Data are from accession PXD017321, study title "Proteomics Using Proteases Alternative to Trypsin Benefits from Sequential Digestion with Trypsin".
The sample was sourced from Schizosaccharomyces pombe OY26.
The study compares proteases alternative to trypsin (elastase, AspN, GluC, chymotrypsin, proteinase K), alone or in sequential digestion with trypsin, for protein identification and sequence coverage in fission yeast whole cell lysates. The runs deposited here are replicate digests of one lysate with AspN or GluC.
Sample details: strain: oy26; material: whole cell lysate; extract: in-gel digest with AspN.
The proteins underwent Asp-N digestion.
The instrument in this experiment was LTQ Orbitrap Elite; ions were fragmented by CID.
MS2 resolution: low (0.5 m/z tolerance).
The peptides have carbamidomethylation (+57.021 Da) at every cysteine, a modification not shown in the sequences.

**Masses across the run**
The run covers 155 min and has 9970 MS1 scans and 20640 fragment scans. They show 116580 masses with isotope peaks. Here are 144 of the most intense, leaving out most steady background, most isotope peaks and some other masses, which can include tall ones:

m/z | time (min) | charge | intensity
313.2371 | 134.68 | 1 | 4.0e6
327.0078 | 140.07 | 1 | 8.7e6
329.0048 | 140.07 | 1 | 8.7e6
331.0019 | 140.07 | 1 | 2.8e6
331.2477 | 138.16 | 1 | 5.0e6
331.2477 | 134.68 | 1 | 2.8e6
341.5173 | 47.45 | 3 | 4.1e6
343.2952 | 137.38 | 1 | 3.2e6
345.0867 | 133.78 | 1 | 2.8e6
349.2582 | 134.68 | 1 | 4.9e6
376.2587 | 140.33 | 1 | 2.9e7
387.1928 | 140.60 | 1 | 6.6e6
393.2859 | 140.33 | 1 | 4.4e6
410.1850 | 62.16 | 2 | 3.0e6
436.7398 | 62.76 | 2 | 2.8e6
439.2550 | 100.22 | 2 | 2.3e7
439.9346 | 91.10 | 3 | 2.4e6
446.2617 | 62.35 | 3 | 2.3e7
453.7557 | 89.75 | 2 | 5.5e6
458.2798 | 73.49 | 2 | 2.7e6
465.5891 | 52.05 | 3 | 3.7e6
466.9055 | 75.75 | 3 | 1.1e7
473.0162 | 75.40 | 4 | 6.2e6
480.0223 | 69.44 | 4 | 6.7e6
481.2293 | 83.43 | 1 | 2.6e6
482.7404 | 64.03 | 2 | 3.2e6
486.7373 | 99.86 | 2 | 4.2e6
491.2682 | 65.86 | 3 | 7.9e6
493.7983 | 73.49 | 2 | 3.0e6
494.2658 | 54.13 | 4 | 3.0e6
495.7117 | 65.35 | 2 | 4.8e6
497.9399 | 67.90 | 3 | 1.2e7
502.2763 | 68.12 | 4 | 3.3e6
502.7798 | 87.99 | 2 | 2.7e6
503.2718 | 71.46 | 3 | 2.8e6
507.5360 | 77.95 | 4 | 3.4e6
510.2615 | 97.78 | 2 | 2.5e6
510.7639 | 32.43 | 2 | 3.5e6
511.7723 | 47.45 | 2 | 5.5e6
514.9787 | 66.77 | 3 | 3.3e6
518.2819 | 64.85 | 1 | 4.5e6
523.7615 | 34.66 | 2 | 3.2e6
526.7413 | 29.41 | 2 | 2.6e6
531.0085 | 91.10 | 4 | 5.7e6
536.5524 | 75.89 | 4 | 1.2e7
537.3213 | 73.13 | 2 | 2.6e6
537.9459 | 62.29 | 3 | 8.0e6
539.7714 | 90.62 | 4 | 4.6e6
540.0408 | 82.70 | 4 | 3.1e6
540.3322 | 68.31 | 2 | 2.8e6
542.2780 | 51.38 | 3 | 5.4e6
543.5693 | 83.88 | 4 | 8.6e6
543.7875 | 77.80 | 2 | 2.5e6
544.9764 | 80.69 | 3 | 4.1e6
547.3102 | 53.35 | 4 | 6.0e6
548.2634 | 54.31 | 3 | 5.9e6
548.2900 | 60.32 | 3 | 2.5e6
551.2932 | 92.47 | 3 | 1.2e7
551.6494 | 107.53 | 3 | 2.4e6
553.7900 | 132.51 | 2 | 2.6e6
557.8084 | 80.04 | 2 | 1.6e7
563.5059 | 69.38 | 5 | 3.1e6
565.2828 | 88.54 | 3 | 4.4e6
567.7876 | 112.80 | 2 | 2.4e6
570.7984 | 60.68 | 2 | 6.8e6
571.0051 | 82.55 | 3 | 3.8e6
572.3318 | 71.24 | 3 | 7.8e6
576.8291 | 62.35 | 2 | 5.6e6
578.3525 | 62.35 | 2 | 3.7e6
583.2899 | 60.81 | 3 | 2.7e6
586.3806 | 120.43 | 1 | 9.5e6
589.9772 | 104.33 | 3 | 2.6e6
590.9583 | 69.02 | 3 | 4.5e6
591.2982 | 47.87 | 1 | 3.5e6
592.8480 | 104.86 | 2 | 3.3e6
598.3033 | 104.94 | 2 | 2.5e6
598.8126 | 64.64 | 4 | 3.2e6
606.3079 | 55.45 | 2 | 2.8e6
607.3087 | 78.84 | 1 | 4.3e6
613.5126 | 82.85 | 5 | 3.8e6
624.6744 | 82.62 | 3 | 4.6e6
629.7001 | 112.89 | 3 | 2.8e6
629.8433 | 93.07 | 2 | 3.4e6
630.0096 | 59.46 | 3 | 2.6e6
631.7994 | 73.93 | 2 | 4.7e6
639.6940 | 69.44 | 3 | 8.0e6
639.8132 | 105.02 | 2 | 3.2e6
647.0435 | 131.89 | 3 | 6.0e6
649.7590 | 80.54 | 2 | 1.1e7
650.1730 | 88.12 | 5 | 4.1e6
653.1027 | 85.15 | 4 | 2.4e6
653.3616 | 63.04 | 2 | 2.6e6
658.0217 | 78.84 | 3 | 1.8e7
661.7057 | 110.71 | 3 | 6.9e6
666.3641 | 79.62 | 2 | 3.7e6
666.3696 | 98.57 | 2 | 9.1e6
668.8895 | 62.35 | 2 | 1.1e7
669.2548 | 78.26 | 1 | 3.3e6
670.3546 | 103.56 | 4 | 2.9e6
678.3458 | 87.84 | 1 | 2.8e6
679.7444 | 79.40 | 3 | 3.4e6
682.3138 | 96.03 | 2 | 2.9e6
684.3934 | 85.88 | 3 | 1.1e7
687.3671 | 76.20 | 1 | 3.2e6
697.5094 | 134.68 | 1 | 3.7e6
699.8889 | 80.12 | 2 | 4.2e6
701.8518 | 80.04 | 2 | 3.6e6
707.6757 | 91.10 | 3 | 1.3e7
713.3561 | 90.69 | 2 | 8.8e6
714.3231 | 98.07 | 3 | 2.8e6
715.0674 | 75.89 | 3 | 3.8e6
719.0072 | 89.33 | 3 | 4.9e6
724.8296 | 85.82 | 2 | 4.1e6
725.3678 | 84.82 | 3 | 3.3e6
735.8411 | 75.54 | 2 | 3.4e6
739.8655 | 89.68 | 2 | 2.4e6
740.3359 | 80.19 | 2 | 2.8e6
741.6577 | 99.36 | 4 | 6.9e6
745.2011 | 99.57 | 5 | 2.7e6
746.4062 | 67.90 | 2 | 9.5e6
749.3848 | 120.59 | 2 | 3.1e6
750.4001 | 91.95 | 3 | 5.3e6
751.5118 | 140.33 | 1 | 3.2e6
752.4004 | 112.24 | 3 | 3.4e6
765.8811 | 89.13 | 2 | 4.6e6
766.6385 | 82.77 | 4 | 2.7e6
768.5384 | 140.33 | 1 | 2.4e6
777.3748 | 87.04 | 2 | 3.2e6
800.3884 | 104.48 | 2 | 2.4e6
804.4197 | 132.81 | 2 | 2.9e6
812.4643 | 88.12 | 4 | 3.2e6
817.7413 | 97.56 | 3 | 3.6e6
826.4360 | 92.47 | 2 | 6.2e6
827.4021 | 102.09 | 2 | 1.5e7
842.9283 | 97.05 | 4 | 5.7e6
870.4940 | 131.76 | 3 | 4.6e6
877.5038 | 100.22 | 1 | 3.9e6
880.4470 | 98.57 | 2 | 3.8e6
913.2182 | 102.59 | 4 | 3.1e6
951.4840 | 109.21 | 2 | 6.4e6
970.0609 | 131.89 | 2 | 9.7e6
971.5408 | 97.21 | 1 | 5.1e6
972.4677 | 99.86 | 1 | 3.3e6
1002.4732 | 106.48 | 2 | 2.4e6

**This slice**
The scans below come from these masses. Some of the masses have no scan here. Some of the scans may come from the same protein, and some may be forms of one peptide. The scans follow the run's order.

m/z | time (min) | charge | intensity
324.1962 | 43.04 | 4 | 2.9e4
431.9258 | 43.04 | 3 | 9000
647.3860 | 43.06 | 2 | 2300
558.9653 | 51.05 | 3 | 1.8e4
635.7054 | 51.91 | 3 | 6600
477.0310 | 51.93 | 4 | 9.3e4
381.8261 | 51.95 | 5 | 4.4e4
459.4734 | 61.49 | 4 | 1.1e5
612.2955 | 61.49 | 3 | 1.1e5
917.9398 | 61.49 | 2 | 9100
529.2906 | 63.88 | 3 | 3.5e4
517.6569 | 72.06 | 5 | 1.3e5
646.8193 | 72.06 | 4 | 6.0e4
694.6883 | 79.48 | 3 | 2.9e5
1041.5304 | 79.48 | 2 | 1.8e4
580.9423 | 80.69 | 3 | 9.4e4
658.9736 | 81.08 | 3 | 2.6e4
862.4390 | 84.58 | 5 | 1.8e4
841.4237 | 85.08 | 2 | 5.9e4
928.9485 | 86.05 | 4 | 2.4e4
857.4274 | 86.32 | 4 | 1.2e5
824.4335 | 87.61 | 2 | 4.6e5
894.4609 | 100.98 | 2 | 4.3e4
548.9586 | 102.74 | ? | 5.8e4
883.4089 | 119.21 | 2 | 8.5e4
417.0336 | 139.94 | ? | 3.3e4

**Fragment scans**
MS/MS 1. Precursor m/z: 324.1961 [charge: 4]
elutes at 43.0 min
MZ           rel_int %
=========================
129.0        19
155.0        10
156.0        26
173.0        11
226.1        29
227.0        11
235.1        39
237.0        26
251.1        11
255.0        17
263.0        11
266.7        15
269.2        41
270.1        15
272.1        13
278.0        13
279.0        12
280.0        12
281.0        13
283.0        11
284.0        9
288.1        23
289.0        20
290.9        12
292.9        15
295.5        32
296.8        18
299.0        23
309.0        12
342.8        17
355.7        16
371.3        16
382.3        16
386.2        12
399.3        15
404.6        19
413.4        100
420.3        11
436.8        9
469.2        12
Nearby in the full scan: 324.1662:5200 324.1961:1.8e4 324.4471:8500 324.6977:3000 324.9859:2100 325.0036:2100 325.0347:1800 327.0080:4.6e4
Fragment assignments:
b7++: 413.4
y2: 269.2
y4++: 235.1
y1: 156.0
y6++ or b9+++: 342.8
y3: 382.3
y7++: 399.3
b2: 272.1
y4: 469.2
ID: DRPKLSKSLLH
Probability correct: 99%

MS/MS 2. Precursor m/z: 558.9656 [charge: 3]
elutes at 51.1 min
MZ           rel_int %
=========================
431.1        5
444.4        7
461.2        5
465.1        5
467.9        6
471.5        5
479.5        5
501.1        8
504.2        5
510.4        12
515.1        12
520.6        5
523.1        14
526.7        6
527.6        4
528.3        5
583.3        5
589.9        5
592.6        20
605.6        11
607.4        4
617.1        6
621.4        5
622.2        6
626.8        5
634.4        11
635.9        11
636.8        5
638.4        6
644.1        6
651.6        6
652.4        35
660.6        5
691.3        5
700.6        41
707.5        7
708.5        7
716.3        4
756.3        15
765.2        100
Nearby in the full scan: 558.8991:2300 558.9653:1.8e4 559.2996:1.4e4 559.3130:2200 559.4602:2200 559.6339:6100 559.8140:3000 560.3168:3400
Fragment assignments:
b13++: 765.2
b12++: 700.6
b10++: 592.6
b13+++: 510.4
b11++: 635.9
ID: DARNFKKPILSEEQ
Probability correct: 99%

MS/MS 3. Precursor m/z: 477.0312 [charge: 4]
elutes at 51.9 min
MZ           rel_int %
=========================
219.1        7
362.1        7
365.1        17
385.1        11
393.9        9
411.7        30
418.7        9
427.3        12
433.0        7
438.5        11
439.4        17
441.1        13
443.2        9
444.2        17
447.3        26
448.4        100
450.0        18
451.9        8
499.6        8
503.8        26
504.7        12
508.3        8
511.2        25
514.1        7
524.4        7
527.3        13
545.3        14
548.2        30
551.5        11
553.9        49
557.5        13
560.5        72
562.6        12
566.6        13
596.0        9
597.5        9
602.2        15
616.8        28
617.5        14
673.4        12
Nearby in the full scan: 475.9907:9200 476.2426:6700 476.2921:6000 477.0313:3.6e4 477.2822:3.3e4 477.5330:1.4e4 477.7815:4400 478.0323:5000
Fragment assignments:
y10++: 560.5
y15+++: 553.9
y11+++: 411.7
y11++: 616.8
y9++: 503.8
y14+++: 511.2
b5: 545.3
b5-H2O: 527.3
b6: 673.4
b7++: 393.9
b11-H2O++ or y16+++: 597.5
a2: 219.1
ID: DMKGLKILIKAKGKCTT
Probability correct: 99%

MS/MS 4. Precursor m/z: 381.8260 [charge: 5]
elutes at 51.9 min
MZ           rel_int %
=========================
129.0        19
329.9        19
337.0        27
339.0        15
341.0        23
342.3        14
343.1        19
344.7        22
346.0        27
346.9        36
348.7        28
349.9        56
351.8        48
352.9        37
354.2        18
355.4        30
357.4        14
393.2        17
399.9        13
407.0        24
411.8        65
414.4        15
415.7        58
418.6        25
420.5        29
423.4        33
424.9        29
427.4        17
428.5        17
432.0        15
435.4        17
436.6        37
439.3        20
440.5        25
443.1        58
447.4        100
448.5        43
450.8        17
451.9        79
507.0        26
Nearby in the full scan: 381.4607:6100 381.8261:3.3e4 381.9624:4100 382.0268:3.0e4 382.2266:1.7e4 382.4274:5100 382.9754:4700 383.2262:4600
Fragment assignments:
y8++: 447.4
y11+++: 411.8
b9++: 507.0
ID: DMKGLKILIKAKGKCTT
Probability correct: 60%
Runners-up: something unlisted (40%)

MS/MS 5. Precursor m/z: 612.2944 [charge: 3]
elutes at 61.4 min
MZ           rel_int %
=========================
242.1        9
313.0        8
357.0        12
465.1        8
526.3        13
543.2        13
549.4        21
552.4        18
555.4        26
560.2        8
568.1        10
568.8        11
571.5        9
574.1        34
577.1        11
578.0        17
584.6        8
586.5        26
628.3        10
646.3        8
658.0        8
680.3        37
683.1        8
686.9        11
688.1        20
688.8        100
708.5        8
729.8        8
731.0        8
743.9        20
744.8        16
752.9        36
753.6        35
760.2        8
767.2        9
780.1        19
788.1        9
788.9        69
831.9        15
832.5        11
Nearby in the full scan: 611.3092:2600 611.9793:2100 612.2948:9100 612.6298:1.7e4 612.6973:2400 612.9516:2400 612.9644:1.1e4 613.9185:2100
Fragment assignments:
y11++: 688.8
y13++: 788.9
y12++: 752.9
y15+++: 574.1
b11-H2O++ or y10-H2O++: 586.5
y14++: 831.9
b6-H2O or y5-H2O: 628.3
b14++: 788.1
b3-H2O: 242.1
y5 or b6: 646.3
b4-H2O: 313.0
y6: 760.2
ID: DGSAEWSTKLNHTFNK
Probability correct: 90%

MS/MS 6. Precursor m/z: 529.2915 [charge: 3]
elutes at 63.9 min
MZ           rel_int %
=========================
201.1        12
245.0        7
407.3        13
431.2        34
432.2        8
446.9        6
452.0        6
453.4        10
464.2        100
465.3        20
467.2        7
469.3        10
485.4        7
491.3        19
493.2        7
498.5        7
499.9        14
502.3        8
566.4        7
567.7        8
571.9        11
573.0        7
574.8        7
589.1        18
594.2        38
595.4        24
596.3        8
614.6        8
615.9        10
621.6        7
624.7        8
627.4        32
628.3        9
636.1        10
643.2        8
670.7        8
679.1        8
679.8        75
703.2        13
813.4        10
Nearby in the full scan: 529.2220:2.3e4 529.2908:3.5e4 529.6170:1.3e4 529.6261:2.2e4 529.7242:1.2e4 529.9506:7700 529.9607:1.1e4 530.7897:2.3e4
Fragment assignments:
y11++: 679.8
y12+++: 491.3
b12++: 703.2
a2: 201.1
y9++: 571.9
y10++: 636.1
y11+++: 453.4
b12+++: 469.3
b11++: 621.6
ID: DISKLALRSKEYY
Probability correct: 90%

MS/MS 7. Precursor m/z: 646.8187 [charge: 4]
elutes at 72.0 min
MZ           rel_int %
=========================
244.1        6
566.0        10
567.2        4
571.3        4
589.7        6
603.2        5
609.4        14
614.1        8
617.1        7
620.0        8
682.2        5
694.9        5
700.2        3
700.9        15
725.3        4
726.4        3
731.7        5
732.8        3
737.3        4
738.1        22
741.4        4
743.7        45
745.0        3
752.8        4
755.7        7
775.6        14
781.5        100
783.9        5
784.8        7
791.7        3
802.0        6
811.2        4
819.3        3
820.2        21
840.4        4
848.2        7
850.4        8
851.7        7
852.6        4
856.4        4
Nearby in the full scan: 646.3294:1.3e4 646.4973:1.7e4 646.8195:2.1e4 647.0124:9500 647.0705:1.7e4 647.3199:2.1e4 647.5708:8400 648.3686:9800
Fragment assignments:
y20+++: 781.5
y19+++: 743.7
y13++: 755.7
b2: 244.1
y14++: 783.9
y7: 856.4
ID: DQIEWFKAGSALNHMANMHKQK
Probability correct: 90%

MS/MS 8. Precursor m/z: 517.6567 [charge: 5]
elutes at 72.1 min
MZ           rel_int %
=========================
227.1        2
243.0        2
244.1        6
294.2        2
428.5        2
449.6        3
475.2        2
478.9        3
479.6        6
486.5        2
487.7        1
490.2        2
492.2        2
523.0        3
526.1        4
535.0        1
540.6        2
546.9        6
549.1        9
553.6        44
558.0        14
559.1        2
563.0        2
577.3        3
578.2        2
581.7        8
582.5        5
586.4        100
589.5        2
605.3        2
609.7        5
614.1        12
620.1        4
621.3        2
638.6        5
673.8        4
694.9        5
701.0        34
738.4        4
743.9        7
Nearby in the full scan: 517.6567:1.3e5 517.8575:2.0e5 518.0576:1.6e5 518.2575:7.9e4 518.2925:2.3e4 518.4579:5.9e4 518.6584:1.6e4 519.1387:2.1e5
Fragment assignments:
b10++: 581.7
b2: 244.1
b12++: 673.8
b2-NH3: 227.1
ID: DQIEWFKAGSALNHMANMHKQK
Probability correct: 90%

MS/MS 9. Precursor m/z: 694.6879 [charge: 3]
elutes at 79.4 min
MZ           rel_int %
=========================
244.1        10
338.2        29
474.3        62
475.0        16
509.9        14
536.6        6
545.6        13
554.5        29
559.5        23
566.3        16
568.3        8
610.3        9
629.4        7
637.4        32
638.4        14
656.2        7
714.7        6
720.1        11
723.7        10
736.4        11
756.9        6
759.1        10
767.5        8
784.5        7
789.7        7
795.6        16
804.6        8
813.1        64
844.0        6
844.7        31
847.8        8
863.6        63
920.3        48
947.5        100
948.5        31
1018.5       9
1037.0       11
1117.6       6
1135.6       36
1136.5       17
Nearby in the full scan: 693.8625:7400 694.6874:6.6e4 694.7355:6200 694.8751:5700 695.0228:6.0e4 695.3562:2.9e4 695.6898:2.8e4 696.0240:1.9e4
Fragment assignments:
y8: 947.5
y14++: 813.1
y15++: 863.6
y8++: 474.3
y16++: 920.3
b10: 1135.6
y5: 637.4
y8 isotope: 948.5
y2: 338.2
b10-H2O++: 559.5
b10 isotope: 1136.5
y4: 566.3
b9-H2O++: 509.9
y12++: 720.1
y6: 736.4
b13++: 723.7
b2: 244.1
b14++: 759.1
b9-H2O: 1018.5
b10++: 568.3
y11-H2O++: 629.4
y13++: 784.5
b10-H2O: 1117.6
ID: DQLTGEYKTVPNVAIDYR
Probability correct: 99%

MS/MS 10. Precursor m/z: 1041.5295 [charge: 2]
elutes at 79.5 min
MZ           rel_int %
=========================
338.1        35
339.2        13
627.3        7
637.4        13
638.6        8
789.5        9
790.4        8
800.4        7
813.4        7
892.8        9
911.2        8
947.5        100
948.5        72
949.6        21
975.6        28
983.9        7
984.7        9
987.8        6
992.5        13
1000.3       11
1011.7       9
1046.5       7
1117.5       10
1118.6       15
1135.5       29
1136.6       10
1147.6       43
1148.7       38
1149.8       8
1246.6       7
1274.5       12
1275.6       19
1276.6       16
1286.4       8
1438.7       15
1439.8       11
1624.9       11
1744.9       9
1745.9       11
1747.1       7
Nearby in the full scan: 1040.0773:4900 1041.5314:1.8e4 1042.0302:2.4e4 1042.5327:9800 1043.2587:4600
The same neutral mass as scan 9, in a different charge state and at about the same time. Shared peaks include that scan's b10, y2, y5, y8 and y14++.
Fragment assignments:
y8: 947.5
y8 isotope: 948.5
y10: 1147.6
y10 isotope: 1148.7
y2: 338.1
b10: 1135.5
y11: 1275.6
y11 isotope: 1276.6
b10-NH3: 1118.6
y12: 1438.7
y5: 637.4
y14: 1624.9
b16 isotope: 1745.9
y12 isotope: 1439.8
b10 isotope: 1136.6
b10-H2O: 1117.5
b16: 1744.9
y9: 1046.5
y14++: 813.4
b6-NH3: 627.3
y17++: 983.9
ID: DQLTGEYKTVPNVAIDYR
Probability correct: 99%

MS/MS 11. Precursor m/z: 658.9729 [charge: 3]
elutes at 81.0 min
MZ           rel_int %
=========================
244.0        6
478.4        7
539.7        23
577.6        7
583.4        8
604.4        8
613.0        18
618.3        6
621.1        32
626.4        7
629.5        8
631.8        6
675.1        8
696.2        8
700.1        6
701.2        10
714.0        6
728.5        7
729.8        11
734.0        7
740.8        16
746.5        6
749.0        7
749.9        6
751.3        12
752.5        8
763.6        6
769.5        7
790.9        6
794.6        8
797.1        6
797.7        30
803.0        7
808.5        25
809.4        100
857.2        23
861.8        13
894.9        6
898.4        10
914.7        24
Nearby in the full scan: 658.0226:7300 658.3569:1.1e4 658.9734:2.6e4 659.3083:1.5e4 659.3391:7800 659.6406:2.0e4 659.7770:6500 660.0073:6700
Fragment assignments:
b16++: 914.7
b10++: 539.7
b15++: 857.2
b11++: 613.0
b13-H2O++ or b13-NH3++: 740.8
y6: 751.3
y7: 898.4
y4: 478.4
y15++: 894.9
ID: DAANVHCPVLFLCSKDE
Probability correct: 99%

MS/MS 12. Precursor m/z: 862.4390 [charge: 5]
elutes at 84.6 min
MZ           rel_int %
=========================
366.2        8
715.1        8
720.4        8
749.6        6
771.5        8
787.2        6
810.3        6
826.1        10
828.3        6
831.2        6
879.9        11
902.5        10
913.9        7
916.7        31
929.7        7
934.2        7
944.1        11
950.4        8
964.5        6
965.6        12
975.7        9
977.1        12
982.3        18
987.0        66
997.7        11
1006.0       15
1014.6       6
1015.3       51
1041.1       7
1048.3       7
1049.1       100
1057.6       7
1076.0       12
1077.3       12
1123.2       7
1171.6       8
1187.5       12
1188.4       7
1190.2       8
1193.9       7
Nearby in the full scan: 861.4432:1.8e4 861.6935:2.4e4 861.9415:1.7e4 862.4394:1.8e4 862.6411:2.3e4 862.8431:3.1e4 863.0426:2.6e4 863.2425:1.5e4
Fragment assignments:
y11 or y31+++: 1187.5
y20++: 1076.0
b23+++: 879.9
y18++: 975.7
b21-NH3++ or b21-H2O++: 1171.6
b19+++: 720.4
y14++: 715.1
b3: 366.2
y15++: 771.5
b20++: 1123.2
ID: DHISAAGPWLKYRGHLQNISNNYMIGAINAENGEANKLK
Probability correct: 90%

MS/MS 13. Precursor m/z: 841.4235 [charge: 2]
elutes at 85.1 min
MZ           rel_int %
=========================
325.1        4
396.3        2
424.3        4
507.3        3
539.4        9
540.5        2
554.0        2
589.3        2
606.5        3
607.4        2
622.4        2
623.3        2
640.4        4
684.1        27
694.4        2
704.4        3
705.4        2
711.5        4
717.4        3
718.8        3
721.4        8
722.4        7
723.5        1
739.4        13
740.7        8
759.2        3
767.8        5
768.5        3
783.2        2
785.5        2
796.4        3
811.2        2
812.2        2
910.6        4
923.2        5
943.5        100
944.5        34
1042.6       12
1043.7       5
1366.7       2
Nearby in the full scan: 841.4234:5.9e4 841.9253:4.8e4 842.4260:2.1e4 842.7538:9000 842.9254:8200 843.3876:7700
Fragment assignments:
y8: 943.5
y8 isotope: 944.5
y12++: 684.1
b7: 739.4
y9: 1042.6
y13++: 740.7
b7-H2O: 721.4
y9 isotope: 1043.7
b6: 640.4
y6: 717.4
b6-H2O: 622.4
y5: 589.3
y12: 1366.7
ID: DSLPNLVPEQRGDIE
Probability correct: 99%

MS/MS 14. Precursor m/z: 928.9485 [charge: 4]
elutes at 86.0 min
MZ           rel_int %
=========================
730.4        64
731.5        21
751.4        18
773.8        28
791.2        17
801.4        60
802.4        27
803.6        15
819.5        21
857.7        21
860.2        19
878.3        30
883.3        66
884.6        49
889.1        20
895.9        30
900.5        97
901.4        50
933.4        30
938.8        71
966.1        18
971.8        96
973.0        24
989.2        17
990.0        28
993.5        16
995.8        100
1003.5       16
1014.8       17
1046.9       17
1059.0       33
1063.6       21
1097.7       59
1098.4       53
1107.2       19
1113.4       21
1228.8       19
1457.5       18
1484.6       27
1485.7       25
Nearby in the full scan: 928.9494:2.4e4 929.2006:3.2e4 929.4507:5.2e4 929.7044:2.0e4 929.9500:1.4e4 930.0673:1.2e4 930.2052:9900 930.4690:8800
Fragment assignments:
y9: 900.5
b28+++: 971.8
b27+++: 938.8
y7: 730.4
y8: 801.4
b21++: 1097.7
y9 isotope: 901.4
y8 isotope: 802.4
y10: 1063.6
y7 isotope: 731.5
y24+++: 803.6
ID: DGNDFKFEPPTGAGLPSKGYDPGSNTYVAPSSVNVK
Probability correct: 60%
Runners-up: something unlisted (40%)

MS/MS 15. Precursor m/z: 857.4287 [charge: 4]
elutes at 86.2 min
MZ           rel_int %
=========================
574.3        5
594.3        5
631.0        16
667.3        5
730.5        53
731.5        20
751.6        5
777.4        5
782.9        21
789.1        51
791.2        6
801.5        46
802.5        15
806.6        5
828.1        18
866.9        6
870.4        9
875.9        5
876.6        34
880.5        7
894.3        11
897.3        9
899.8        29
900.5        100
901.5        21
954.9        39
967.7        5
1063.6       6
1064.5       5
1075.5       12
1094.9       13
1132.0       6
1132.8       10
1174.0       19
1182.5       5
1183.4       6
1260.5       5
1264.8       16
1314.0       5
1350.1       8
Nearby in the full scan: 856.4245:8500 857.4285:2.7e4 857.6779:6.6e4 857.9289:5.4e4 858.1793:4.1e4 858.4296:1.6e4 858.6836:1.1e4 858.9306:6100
Fragment assignments:
y9: 900.5
y7: 730.5
b23+++: 789.1
y8: 801.5
b18++: 954.9
y17++ or b26+++: 899.8
y9 isotope: 901.5
y7 isotope: 731.5
b23-H2O++ or b23-NH3++: 1174.0
y8 isotope: 802.5
b17++: 897.3
y10: 1063.6
b16-H2O++: 806.6
b23++: 1182.5
b11++: 574.3
b5: 667.3
y10 isotope: 1064.5
ID: DFKFEPPTGAGLPSKGYDPGSNTYVAPSSVNVK
Probability correct: 90%

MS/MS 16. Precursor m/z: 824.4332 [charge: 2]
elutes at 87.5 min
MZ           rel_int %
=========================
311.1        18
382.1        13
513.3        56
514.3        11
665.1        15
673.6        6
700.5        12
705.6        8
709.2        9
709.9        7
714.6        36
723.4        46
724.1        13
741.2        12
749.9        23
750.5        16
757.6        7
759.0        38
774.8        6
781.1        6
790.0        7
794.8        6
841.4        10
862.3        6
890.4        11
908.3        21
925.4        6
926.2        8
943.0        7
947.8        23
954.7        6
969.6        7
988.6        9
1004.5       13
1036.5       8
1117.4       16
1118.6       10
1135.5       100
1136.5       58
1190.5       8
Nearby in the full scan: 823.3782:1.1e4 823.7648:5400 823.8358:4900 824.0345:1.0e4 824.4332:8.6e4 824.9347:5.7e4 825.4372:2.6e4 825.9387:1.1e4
Compared with scan 9, the neutral mass is about 434.19 Da lighter. Recurring here: scan 9's b10, b13++ and b14++. Moved by the same mass: scan 9's y8 to 513.3 (y5 here).
Fragment assignments:
b10: 1135.5
b10 isotope: 1136.5
y5: 513.3
b13++: 723.4
b14++: 759.0
b10-H2O: 1117.4
y9: 1004.5
y5 isotope: 514.3
b10-H2O isotope: 1118.6
y8: 841.4
y11: 1190.5
b9: 1036.5
ID: DQLTGEYKTVPNVAI
Probability correct: 99%

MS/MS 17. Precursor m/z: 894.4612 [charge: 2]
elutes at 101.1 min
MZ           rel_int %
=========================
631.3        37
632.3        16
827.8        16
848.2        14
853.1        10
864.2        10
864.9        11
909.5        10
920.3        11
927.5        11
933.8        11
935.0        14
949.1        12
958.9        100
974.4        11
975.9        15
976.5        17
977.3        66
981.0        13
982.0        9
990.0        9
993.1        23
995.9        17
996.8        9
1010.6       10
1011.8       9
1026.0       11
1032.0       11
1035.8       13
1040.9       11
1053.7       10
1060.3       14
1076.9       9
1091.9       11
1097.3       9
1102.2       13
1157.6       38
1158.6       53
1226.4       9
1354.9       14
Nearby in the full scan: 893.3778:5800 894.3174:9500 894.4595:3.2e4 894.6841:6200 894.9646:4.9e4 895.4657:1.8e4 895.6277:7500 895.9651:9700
Fragment assignments:
b11: 1157.6
y6: 631.3
y6 isotope: 632.3
y9: 1035.8
b9: 909.5
b10: 1010.6
ID: DTPAIAALRTFPVTEEG
Probability correct: 90%

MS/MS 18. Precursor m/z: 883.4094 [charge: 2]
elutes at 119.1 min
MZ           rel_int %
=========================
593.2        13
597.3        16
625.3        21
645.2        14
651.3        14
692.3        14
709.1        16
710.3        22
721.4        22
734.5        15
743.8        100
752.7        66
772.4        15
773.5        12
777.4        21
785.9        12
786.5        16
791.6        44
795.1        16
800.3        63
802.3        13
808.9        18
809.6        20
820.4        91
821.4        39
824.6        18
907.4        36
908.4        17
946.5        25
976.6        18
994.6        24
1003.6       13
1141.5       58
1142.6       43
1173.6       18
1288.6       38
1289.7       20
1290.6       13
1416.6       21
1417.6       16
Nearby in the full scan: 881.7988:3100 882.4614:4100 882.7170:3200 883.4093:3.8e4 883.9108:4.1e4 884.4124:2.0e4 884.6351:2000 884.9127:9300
Fragment assignments:
b7: 820.4
b13++ or y13-H2O++: 752.7
b10: 1141.5
b10 isotope: 1142.6
b7 isotope: 821.4
b11: 1288.6
b8: 907.4
y8: 946.5
b6: 721.4
y5: 625.3
b12: 1416.6
b11 isotope: 1289.7
b14++: 808.9
b9-H2O: 976.6
y10: 1173.6
b8 isotope: 908.4
b12++: 709.1
b12 isotope: 1417.6
y6: 772.4
y11++: 651.3
b5: 593.2
ID: DEGYQKVSSFFQSLM
Probability correct: 99%

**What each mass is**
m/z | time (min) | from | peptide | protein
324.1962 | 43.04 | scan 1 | DRPKLSKSLLH | aif1
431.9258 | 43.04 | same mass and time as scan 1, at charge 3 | DRPKLSKSLLH | aif1
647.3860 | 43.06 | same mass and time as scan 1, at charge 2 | DRPKLSKSLLH | aif1
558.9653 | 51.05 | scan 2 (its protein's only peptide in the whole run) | DARNFKKPILSEEQ | SPAC1A6.02 (rests on one peptide)
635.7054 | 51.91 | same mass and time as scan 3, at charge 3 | DMKGLKILIKAKGKCTT | SPAC24C9.06c
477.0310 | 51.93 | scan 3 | DMKGLKILIKAKGKCTT | SPAC24C9.06c
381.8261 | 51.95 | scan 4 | DMKGLKILIKAKGKCTT (uncertain) | SPAC24C9.06c, if the peptide is right
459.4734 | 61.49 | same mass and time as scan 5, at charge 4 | DGSAEWSTKLNHTFNK | SPAC24C9.06c
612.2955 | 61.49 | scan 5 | DGSAEWSTKLNHTFNK | SPAC24C9.06c
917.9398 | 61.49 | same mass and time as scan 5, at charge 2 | DGSAEWSTKLNHTFNK | SPAC24C9.06c
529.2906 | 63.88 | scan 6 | DISKLALRSKEYY | aif1
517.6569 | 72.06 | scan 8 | DQIEWFKAGSALNHMANMHKQK | SPAC24C9.06c
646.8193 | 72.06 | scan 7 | DQIEWFKAGSALNHMANMHKQK | SPAC24C9.06c
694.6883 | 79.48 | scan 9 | DQLTGEYKTVPNVAIDYR | SPAC24C9.06c
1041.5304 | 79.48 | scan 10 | DQLTGEYKTVPNVAIDYR | SPAC24C9.06c
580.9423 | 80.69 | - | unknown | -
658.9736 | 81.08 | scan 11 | DAANVHCPVLFLCSKDE | SPBC30D10.14
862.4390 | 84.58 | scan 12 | DHISAAGPWLKYRGHLQNISNNYMIGAINAENGEANKLK | SPAC24C9.06c
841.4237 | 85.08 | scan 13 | DSLPNLVPEQRGDIE | SPAC2E11.10
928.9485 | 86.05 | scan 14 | DGNDFKFEPPTGAGLPSKGYDPGSNTYVAPSSVNVK (uncertain) | SPAC24C9.06c, if the peptide is right
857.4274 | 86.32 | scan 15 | DFKFEPPTGAGLPSKGYDPGSNTYVAPSSVNVK | SPAC24C9.06c
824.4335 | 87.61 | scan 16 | DQLTGEYKTVPNVAI | SPAC24C9.06c
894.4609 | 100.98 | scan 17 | DTPAIAALRTFPVTEEG | aif1
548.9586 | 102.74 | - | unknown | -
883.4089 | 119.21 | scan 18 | DEGYQKVSSFFQSLM | SPBC30D10.14
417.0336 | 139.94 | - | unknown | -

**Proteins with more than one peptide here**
- Scans 1, 6 and 17: 3 peptides of Apoptosis-inducing factor 1 (aif1, Q10499). These scans cover residues 133-149 and 233-256 of its 611 residues.
- Scans 3, 5, 7, 8, 9, 10, 12, 15 and 16: 7 peptides of Aconitate hydratase, mitochondrial (SPAC24C9.06c, O13966). These scans cover residues 528-560, 584-657 and 752-789 of its 789 residues. Scans 4 and 14 may belong here too.
- Scans 11 and 18: 2 peptides of Uncharacterized AIM2 family protein C30D10.14 (SPBC30D10.14, O14359). These scans cover residues 169-185 and 235-249 of its 249 residues.